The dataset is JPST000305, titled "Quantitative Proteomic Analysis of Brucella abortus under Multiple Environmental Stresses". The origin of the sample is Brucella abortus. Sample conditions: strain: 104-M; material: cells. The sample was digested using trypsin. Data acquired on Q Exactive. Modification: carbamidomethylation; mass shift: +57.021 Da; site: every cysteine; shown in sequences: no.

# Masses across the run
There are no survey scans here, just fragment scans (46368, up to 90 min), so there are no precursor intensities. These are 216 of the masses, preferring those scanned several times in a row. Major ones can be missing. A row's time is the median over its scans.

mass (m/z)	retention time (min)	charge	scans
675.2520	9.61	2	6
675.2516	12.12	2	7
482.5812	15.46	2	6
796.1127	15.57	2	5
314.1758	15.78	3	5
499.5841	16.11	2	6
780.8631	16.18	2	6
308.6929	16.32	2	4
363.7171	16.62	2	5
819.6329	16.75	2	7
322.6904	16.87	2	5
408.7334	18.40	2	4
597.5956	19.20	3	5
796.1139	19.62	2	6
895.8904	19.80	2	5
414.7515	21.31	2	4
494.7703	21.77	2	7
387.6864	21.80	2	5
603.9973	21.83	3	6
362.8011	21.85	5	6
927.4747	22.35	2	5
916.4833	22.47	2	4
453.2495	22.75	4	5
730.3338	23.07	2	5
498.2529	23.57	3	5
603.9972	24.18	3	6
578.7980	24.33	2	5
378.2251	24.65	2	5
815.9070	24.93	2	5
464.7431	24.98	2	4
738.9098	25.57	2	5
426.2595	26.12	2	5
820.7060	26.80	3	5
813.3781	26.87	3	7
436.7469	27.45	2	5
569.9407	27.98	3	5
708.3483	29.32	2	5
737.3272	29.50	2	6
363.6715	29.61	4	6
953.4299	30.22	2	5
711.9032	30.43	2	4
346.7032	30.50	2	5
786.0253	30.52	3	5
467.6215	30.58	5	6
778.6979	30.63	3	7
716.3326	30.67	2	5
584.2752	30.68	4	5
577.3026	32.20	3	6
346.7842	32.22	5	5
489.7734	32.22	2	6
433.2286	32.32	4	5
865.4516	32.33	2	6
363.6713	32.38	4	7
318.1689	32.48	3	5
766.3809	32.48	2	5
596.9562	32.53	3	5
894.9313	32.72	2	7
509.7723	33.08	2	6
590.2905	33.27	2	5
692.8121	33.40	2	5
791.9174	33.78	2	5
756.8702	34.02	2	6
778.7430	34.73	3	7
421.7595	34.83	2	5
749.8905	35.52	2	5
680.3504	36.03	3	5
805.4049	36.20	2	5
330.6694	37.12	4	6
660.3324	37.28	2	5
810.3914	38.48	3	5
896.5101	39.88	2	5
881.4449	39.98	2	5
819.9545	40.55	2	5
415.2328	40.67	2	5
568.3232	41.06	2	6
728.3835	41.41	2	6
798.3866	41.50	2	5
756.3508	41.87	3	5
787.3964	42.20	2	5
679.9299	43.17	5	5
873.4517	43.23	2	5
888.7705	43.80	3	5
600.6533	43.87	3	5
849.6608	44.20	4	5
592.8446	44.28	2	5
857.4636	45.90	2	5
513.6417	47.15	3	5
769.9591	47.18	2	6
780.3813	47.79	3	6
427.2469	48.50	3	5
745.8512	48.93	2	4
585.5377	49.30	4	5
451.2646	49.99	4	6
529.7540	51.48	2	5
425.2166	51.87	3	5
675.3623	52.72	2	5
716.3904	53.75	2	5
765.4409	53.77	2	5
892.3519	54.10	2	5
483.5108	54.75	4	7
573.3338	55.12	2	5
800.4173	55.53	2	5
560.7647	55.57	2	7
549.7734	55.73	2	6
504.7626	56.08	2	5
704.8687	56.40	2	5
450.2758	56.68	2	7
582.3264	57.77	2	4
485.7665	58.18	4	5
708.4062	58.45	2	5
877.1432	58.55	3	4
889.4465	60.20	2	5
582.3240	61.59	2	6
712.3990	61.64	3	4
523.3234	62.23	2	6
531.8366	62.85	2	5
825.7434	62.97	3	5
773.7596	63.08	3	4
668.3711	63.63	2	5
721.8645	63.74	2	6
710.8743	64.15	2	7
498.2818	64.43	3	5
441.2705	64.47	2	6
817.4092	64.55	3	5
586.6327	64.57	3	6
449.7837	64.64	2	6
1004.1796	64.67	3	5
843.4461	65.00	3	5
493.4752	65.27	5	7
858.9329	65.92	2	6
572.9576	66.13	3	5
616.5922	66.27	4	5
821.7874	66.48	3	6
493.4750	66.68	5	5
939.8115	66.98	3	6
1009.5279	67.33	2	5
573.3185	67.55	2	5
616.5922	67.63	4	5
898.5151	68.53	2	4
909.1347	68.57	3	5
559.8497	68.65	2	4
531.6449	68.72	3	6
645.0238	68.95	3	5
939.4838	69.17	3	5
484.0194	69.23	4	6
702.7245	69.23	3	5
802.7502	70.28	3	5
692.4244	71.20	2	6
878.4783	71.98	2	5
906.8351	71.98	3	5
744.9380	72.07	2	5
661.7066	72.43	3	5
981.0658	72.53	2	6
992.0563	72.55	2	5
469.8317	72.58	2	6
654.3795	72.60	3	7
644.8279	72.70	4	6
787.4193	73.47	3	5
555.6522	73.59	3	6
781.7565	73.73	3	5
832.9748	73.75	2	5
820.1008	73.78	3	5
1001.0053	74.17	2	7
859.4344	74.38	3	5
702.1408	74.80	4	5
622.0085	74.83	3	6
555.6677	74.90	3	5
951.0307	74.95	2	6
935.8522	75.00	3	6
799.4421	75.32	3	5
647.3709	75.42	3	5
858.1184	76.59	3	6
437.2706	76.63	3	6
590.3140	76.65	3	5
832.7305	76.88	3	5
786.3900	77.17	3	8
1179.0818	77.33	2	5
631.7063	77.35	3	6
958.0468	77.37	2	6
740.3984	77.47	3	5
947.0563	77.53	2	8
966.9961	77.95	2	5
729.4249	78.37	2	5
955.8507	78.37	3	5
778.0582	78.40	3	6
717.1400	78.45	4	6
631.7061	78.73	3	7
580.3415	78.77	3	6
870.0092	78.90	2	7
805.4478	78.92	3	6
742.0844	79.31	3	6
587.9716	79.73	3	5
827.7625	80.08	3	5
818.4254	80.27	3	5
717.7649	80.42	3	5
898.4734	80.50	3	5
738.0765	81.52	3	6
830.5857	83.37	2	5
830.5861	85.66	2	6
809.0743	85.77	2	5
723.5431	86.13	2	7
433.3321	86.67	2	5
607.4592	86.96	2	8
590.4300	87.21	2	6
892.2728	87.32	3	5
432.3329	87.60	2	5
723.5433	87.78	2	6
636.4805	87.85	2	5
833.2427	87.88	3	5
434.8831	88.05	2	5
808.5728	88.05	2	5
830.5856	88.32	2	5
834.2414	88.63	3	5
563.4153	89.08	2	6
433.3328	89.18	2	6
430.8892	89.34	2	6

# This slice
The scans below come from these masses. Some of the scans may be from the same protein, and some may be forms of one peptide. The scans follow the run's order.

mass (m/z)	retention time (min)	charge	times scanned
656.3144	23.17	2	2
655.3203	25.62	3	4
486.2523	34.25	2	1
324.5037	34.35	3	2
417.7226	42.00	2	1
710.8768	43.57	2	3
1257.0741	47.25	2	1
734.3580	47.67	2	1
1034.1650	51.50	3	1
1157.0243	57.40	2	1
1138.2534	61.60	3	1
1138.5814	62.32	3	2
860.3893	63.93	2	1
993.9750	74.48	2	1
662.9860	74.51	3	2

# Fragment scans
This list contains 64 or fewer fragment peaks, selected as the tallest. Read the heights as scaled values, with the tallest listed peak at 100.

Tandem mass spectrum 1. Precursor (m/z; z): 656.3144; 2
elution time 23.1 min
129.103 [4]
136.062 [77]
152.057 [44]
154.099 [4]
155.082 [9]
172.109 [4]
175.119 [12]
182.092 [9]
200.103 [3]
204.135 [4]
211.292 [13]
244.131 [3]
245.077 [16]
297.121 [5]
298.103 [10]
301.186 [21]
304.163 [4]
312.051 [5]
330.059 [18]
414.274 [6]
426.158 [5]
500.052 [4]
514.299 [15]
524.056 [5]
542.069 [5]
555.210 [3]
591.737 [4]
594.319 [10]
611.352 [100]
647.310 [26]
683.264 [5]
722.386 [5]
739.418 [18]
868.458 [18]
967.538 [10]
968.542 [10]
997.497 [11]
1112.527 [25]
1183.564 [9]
Rank 1: no peptide assigned

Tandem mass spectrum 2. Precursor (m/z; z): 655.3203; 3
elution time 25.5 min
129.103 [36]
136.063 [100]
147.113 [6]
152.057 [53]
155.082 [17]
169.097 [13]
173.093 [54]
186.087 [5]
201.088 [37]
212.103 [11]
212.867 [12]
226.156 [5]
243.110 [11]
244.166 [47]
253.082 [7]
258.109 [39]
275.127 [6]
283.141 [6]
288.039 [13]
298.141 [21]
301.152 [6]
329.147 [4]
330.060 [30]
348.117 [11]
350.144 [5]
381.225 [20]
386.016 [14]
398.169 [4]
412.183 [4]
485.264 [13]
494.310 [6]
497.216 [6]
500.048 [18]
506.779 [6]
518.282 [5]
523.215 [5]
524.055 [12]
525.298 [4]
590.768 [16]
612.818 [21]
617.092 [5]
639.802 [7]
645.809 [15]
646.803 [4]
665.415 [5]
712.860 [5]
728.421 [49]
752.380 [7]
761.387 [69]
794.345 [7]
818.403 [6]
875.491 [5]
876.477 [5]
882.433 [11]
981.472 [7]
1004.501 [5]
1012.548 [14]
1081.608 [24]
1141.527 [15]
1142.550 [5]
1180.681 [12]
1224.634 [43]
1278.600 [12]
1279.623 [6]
Rank 1: AEGANPAEPDHFPIHHPK, 99%
Fragment matches: 129.103 y1-H2O, 147.113 y1, 169.097 int PA, 173.093 a2, 186.087 int AN, 201.088 b2, 212.103 int NP, 226.156 y2-H2O, 243.110 int GAN, 244.166 y2, 258.109 b3, 275.127 int HH, 283.141 int ANP, 298.141 int PAE, 301.152 a4, 329.147 b4, 350.144 int PDH, 381.225 y3, 412.183 int NPAE, 485.264 int PIHH, 497.216 int PDHF, 506.779 y8 2+, 518.282 y4, 523.215 b6-NH3, 612.818 y10 2+, 712.860 y12 2+, 728.421 y6, 752.380 y13-H2O 2+, 761.387 y13 2+, 818.403 y14 2+, 875.491 y7, 882.433 y16 2+, 1012.548 y8, 1224.634 y10

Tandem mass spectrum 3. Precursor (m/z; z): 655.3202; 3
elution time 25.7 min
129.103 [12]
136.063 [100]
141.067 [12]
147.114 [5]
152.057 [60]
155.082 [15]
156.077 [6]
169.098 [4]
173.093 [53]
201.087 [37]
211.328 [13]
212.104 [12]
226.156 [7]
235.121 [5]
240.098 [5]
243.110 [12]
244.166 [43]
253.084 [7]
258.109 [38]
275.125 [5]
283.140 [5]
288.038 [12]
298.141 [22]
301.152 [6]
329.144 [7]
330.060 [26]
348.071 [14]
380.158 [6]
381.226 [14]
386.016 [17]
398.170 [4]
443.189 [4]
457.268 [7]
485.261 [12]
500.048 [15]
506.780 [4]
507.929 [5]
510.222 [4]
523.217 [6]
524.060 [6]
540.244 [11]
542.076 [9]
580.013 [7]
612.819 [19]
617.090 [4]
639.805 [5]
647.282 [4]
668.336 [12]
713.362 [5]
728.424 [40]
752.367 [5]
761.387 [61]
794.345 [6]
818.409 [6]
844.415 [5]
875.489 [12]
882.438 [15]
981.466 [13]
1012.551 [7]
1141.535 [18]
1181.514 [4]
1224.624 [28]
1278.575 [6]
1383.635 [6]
Same precursor as scan 2 and at about the same time. The peaks in common include that scan's y7, y8, y8 2+, y10, y10 2+, y13 2+, y14 2+ and y16 2+.
Rank 1: AEGANPAEPDHFPIHHPK, 99%
Fragment matches: 129.103 y1-H2O, 147.114 y1, 169.098 int PA, 173.093 a2, 201.087 b2, 212.104 int NP, 226.156 y2-H2O, 235.121 int HP, 240.098 b3-H2O, 243.110 int GAN, 244.166 y2, 258.109 b3, 275.125 int HH, 283.140 int ANP, 298.141 int PAE, 301.152 a4, 329.144 b4, 381.226 y3, 443.189 b5, 485.261 int PIHH, 506.780 y8 2+, 510.222 int PAEPD, 523.217 b6-NH3, 540.244 b6, 612.819 y10 2+, 647.282 int PAEPDH, 668.336 y11-H2O 2+, 728.424 y6, 761.387 y13 2+, 818.409 y14 2+, 875.489 y7, 882.438 y16 2+, 1012.551 y8, 1224.624 y10

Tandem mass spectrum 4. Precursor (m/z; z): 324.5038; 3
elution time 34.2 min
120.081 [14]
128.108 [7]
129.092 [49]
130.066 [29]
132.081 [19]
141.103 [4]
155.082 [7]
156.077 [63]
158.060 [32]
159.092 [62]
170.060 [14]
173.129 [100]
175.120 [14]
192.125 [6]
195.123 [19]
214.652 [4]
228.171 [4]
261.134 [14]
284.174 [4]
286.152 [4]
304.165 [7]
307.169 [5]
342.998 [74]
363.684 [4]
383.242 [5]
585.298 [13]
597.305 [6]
Rank 1: SIWSDVKH, 95%
Fragment matches: 156.077 y1, 159.092 imm(W), 173.129 a2, 192.125 y3 2+, 228.171 int VK, 284.174 y2, 383.242 y3, 585.298 y5

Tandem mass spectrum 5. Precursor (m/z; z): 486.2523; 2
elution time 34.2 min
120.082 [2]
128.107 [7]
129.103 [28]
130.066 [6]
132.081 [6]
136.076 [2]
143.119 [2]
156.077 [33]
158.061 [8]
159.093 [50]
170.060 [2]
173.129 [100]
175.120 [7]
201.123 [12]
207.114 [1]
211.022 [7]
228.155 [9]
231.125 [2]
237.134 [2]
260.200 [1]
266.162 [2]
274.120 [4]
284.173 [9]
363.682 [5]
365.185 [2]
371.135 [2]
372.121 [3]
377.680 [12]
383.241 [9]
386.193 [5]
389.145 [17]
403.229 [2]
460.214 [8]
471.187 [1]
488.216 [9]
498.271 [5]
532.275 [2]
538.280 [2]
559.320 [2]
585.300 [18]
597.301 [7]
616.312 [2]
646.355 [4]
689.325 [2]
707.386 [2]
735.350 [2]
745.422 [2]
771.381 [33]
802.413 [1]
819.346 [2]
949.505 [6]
Same neutral mass as scan 4, in a different charge state and at about the same time. Shared peaks include scan 4's y1, y2, y3 and y5.
Rank 1: SIWSDVKH, 99%
Fragment matches: 156.077 y1, 159.093 imm(W), 173.129 a2, 201.123 b2, 266.162 y2-H2O, 274.120 int WS, 284.173 y2, 371.135 int WSD-H2O, 377.680 y6-NH3 2+, 383.241 y3, 386.193 y6 2+, 389.145 int WSD, 488.216 int WSDV, 498.271 y4, 585.300 y5, 771.381 y6

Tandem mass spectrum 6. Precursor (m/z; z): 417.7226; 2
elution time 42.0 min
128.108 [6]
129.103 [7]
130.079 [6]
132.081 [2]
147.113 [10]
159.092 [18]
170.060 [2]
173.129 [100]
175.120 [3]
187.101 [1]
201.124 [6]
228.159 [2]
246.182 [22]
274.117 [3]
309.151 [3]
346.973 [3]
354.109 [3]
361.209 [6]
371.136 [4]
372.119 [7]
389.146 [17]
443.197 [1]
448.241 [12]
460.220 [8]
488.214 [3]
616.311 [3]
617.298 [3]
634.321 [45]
Relative to scan 4, this peptide measures about 137.06 Da lighter. Shifted by that mass: scan 4's y2 to 147.113 (y1 here), y3 to 246.182 (y2 here), y5 to 448.241 (y4 here).
Rank 1: SIWSDVK, 99%
Fragment matches: 129.103 y1-H2O, 147.113 y1, 159.092 imm(W), 173.129 a2, 201.124 b2, 246.182 y2, 274.117 int WS, 309.151 y5-NH3 2+, 361.209 y3, 371.136 int WSD-H2O, 389.146 int WSD, 448.241 y4, 488.214 int WSDV, 616.311 y5-H2O, 617.298 y5-NH3, 634.321 y5

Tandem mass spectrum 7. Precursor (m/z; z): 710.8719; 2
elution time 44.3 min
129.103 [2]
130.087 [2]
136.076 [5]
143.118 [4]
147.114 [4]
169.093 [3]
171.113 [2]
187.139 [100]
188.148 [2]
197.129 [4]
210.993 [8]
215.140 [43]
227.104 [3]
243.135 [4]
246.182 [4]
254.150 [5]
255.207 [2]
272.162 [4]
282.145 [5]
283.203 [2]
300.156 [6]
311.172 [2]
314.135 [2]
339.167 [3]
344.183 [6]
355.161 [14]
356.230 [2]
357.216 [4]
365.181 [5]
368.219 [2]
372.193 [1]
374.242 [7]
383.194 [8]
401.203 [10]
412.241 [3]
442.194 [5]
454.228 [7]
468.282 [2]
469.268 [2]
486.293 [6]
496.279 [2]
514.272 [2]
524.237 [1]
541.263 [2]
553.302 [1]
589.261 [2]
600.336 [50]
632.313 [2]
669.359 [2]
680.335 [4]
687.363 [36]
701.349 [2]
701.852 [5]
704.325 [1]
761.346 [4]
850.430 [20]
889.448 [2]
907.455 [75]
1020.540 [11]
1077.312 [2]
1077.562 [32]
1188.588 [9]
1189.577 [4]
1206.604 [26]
Rank 1: TLEGLGYSPEQVK, 99%
Fragment matches: 129.103 y1-H2O, 130.087 y1-NH3, 136.076 imm(Y), 143.118 int GL-CO, 147.114 y1, 171.113 int GL, 197.129 b2-H2O, 215.140 b2, 227.104 int PE, 243.135 int LE, 246.182 y2, 282.145 int LEG-H2O, 300.156 int LEG, 314.135 int SPE, 344.183 b3, 355.161 int PEQ, 356.230 y3-H2O, 357.216 y3-NH3, 374.242 y3, 383.194 b4-H2O, 401.203 b4, 442.194 int SPEQ, 454.228 y8 2+, 496.279 b5-H2O, 553.302 b6-H2O, 600.336 y5, 669.359 y6-H2O, 687.363 y6, 850.430 y7, 889.448 y8-H2O, 907.455 y8, 1020.540 y9, 1077.562 y10, 1188.588 y11-H2O, 1189.577 y11-NH3, 1206.604 y11

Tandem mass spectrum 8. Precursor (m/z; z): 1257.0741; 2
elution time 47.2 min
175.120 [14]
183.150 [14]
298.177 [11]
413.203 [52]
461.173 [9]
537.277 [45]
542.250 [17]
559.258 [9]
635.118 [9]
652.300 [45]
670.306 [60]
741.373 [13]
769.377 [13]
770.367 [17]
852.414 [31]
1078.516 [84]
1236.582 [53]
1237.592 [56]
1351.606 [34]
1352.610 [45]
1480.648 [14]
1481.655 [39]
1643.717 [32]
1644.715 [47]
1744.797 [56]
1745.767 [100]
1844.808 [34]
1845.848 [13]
Rank 1: PLSDEQVTYEDGTPETVDQYAR, 99%
Fragment matches: 175.120 y1, 183.150 a2, 298.177 b3, 413.203 b4, 537.277 y4, 542.250 b5, 652.300 y5, 670.306 b6, 741.373 a7, 769.377 b7, 852.414 y7, 1078.516 y9, 1236.582 y11, 1237.592 y11 M+1, 1351.606 y12, 1352.610 y12 M+1, 1480.648 y13, 1643.717 y14, 1644.715 b15-NH3, 1744.797 y15, 1745.767 b16-NH3, 1844.808 b17-NH3

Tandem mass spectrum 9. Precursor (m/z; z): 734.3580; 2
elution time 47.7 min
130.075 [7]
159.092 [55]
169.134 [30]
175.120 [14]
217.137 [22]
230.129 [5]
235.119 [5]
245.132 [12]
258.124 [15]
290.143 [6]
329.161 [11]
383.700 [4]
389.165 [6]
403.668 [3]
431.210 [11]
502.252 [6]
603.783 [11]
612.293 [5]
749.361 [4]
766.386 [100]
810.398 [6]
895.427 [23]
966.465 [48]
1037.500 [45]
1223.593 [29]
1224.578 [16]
Rank 1: LMWAAEPHLEDR, 99%
Fragment matches: 159.092 imm(W), 175.120 y1, 217.137 a2, 230.129 int WA-CO, 235.119 int PH, 245.132 b2, 258.124 int WA, 290.143 y2, 329.161 int WAA, 383.700 y6 2+, 389.165 int MWA, 431.210 b3, 502.252 b4, 603.783 y10-NH3 2+, 612.293 y10 2+, 749.361 y6-NH3, 766.386 y6, 895.427 y7, 966.465 y8, 1037.500 y9, 1223.593 y10

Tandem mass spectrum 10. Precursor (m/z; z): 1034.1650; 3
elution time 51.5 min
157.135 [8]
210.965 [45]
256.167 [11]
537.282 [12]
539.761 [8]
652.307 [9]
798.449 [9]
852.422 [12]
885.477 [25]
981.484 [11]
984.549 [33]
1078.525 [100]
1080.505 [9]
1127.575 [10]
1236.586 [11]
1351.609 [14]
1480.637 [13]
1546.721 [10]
Rank 1: ALAMAKPLSDEQVTYEDGTPETVDQYAR selected as M+2, 90%
Fragment matches: 157.135 a2, 256.167 b3, 537.282 y4, 539.761 y9 2+, 652.307 y5, 852.422 y7, 1078.525 y9, 1127.575 b11, 1236.586 y11, 1351.609 y12, 1480.637 y13

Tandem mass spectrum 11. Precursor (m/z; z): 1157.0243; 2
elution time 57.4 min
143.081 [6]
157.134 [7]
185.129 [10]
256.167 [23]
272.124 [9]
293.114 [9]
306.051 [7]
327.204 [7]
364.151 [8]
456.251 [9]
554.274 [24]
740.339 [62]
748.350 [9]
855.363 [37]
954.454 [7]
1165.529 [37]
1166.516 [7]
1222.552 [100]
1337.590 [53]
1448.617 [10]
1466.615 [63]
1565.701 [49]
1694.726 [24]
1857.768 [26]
Rank 1: ALAAEYEVEDGPNVDGEMFTR, 99%
Fragment matches: 143.081 int AA, 157.134 a2, 185.129 b2, 256.167 b3, 272.124 int AAE, 293.114 int EY, 327.204 b4, 364.151 int AEY, 456.251 b5, 554.274 y4, 740.339 y6, 748.350 b7, 855.363 y7, 1165.529 y10, 1222.552 y11, 1337.590 y12, 1448.617 y13-H2O, 1466.615 y13, 1565.701 y14, 1694.726 y15, 1857.768 y16

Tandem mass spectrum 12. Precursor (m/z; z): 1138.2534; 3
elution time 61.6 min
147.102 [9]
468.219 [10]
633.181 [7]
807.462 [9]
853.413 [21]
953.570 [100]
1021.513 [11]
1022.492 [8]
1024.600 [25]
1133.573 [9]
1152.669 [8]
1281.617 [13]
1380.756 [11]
Rank 1: AALPTDHFPAPYPNANAAAAANNGAAPPDLSLIAK, 60%
Fragment matches: 468.219 int PNANA, 853.413 b8, 953.570 y9, 1021.513 b10, 1024.600 y10, 1152.669 y12, 1281.617 b12, 1380.756 y14

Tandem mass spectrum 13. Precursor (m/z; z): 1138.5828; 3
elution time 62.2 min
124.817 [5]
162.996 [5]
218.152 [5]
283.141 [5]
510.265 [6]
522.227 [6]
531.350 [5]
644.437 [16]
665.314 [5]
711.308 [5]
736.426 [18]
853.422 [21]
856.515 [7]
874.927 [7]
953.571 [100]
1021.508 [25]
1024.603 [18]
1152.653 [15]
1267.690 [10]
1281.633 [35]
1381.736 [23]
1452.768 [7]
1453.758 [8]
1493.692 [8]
Rank 1: AALPTDHFPAPYPNANAAAAANN[+0.9840]GAAPPDLSLIAK, 90%
Fragment matches: 218.152 y2, 283.141 int PNA, 531.350 y5, 644.437 y6, 853.422 b8, 856.515 y8, 874.927 b17 2+, 953.571 y9, 1021.508 b10, 1024.603 y10, 1152.653 y12, 1267.690 y13, 1281.633 b12, 1381.736 y14, 1452.768 y15

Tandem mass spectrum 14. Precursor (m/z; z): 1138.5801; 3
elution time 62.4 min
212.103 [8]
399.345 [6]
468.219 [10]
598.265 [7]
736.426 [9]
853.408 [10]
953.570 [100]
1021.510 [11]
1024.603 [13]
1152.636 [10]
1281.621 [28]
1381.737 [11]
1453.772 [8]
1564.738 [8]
Rank 1: AALPTDHFPAPYPNANAAAAANN[+0.9840]GAAPPDLSLIAK, 40% or AALPTDHFPAPYPNANAAAAAN[+0.9840]NGAAPPDLSLIAK, 10% or AALPTDHFPAPYPN[+0.9840]ANAAAAANNGAAPPDLSLIAK, 5%
Fragment matches (top candidate): 212.103 int PN, 468.219 int PNANA, 598.265 int PTDHF, 853.408 b8, 953.570 y9, 1021.510 b10, 1024.603 y10, 1281.621 b12, 1381.737 y14

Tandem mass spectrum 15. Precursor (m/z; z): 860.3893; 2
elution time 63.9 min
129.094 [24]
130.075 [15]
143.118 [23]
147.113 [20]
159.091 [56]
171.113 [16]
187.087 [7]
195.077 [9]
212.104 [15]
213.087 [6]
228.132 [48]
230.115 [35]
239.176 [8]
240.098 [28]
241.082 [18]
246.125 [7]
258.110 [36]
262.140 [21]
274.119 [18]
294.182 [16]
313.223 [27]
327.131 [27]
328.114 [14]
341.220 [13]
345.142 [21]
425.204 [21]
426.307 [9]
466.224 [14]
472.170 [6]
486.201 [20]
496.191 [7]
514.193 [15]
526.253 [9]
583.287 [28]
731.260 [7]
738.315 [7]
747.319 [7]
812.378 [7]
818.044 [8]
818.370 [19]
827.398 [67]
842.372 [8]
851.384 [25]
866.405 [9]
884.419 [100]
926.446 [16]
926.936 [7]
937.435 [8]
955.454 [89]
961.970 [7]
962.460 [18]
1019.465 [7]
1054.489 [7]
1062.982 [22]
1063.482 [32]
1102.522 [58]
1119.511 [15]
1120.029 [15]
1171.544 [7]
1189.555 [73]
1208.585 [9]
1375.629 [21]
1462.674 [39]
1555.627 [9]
Rank 1: QESWSFAGPFGTYDK, 99%
Fragment matches: 147.113 y1, 159.091 imm(W), 230.115 a2, 240.098 b2-H2O, 241.082 b2-NH3, 246.125 int SW-CO, 258.110 b2, 262.140 y2, 274.119 int SW, 327.131 b3-H2O, 328.114 b3-NH3, 345.142 b3, 425.204 y3, 514.193 b4-NH3, 526.253 y4, 747.319 b6-H2O, 827.398 y7, 851.384 p-H2O 2+, 866.405 y8-H2O, 884.419 y8, 955.454 y9, 1102.522 y10, 1171.544 y11-H2O, 1189.555 y11, 1375.629 y12, 1462.674 y13

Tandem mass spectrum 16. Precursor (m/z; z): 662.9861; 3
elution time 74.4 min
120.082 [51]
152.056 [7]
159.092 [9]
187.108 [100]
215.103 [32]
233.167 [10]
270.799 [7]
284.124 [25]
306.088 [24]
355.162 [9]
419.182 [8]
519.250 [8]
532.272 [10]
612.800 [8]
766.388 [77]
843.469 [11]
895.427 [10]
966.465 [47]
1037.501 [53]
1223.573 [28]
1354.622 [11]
Relative to scan 9, this peptide measures about 519.24 Da heavier. Shared peaks include that scan's y6, y7, y8, y9 and y10.
Rank 1: DVSAFLMWAAEPHLEDR, 99%
Fragment matches: 120.082 imm(F), 159.092 imm(W), 187.108 a2, 215.103 b2, 284.124 b3-H2O, 355.162 b4-H2O, 519.250 y9 2+, 532.272 y4, 766.388 y6, 895.427 y7, 966.465 y8, 1037.501 y9, 1223.573 y10, 1354.622 y11

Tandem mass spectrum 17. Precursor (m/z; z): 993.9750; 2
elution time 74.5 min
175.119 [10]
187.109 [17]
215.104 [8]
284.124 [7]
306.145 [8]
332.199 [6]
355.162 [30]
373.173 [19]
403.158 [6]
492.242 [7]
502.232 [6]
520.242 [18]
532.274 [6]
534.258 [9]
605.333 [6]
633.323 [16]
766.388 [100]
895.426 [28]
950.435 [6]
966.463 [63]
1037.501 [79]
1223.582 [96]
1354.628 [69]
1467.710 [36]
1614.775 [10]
The same neutral mass as scan 16, in a different charge state and at about the same time. The peaks in common include that scan's b2, y4, y6, y7, y8, y9, y10 and y11.
Rank 1: DVSAFLMWAAEPHLEDR, 99%
Fragment matches: 175.119 y1, 187.109 a2, 215.104 b2, 284.124 b3-H2O, 306.145 int SAF, 332.199 int AFL, 355.162 b4-H2O, 373.173 b4, 502.232 b5-H2O, 520.242 b5, 532.274 y4, 605.333 a6, 633.323 b6, 766.388 y6, 895.426 y7, 950.435 b8, 966.463 y8, 1037.501 y9, 1223.582 y10, 1354.628 y11, 1467.710 y12, 1614.775 y13

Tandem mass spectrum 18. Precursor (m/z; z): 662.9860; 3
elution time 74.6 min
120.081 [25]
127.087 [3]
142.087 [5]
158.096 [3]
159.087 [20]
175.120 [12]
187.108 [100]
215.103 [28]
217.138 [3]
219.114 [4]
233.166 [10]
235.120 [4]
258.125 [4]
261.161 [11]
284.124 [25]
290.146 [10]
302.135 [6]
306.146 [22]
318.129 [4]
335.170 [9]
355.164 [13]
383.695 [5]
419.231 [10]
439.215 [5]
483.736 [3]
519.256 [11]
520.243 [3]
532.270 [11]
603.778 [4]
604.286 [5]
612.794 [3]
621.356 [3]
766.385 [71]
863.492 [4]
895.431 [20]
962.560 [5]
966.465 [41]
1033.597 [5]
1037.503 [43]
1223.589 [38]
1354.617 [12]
The same precursor as scan 16 and at about the same time. The peaks in common include scan 16's y4, y6, y7, y8, y9, y9 2+, y10 and y11.
Rank 1: DVSAFLMWAAEPHLEDR, 99%
Fragment matches: 120.081 imm(F), 175.120 y1, 187.108 a2, 215.103 b2, 219.114 int AF, 233.166 int FL-CO, 235.120 int PH, 258.125 y4-NH3 2+, 261.161 int FL, 284.124 b3-H2O, 290.146 y2, 302.135 b3, 306.146 int SAF, 318.129 int MW, 335.170 y5 2+, 355.164 b4-H2O, 383.695 y6 2+, 419.231 int SAFL, 439.215 y7-H2O 2+, 483.736 y8 2+, 519.256 y9 2+, 520.243 b5, 532.270 y4, 603.778 y10-NH3 2+, 604.286 y10-NH3 2+ M+1, 766.385 y6, 895.431 y7, 966.465 y8, 1037.503 y9, 1223.589 y10, 1354.617 y11

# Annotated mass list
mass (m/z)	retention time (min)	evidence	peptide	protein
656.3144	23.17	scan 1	unknown	-
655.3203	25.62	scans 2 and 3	AEGANPAEPDHFPIHHPK	Cytochrome c1 (Q57BX6)
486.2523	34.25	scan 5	SIWSDVKH	Cytochrome c1 (Q57BX6)
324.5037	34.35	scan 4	SIWSDVKH	Cytochrome c1 (Q57BX6)
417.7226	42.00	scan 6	SIWSDVK	Cytochrome c1 (Q57BX6)
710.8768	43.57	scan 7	TLEGLGYSPEQVK	Cytochrome c1 (Q57BX6)
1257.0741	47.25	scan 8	PLSDEQVTYEDGTPETVDQYAR	Cytochrome c1 (Q57BX6)
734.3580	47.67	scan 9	LMWAAEPHLEDR	Cytochrome c1 (Q57BX6)
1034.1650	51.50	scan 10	ALAMAKPLSDEQVTYEDGTPETVDQYAR selected as M+2	Cytochrome c1 (Q57BX6)
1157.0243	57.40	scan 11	ALAAEYEVEDGPNVDGEMFTR	Cytochrome c1 (Q57BX6)
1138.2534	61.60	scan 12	AALPTDHFPAPYPNANAAAAANNGAAPPDLSLIAK (uncertain)	Cytochrome c1 (Q57BX6), if the peptide is right
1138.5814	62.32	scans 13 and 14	AALPTDHFPAPYPNANAAAAANN[+0.9840]GAAPPDLSLIAK	Cytochrome c1 (Q57BX6)
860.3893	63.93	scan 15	QESWSFAGPFGTYDK	Cytochrome c1 (Q57BX6)
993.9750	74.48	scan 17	DVSAFLMWAAEPHLEDR	Cytochrome c1 (Q57BX6)
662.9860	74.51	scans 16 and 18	DVSAFLMWAAEPHLEDR	Cytochrome c1 (Q57BX6)

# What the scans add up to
- Scans 2, 3, 4, 5, 6, 7, 8, 9, 10, 11, 13, 15, 16, 17 and 18: 11 peptides of Cytochrome c1 (BruAb1_1530, Q57BX6). These scans cover residues 34-66, 93-161, 220-264 and 288-295 of its 295 residues. Scans 12 and 14 may belong here too.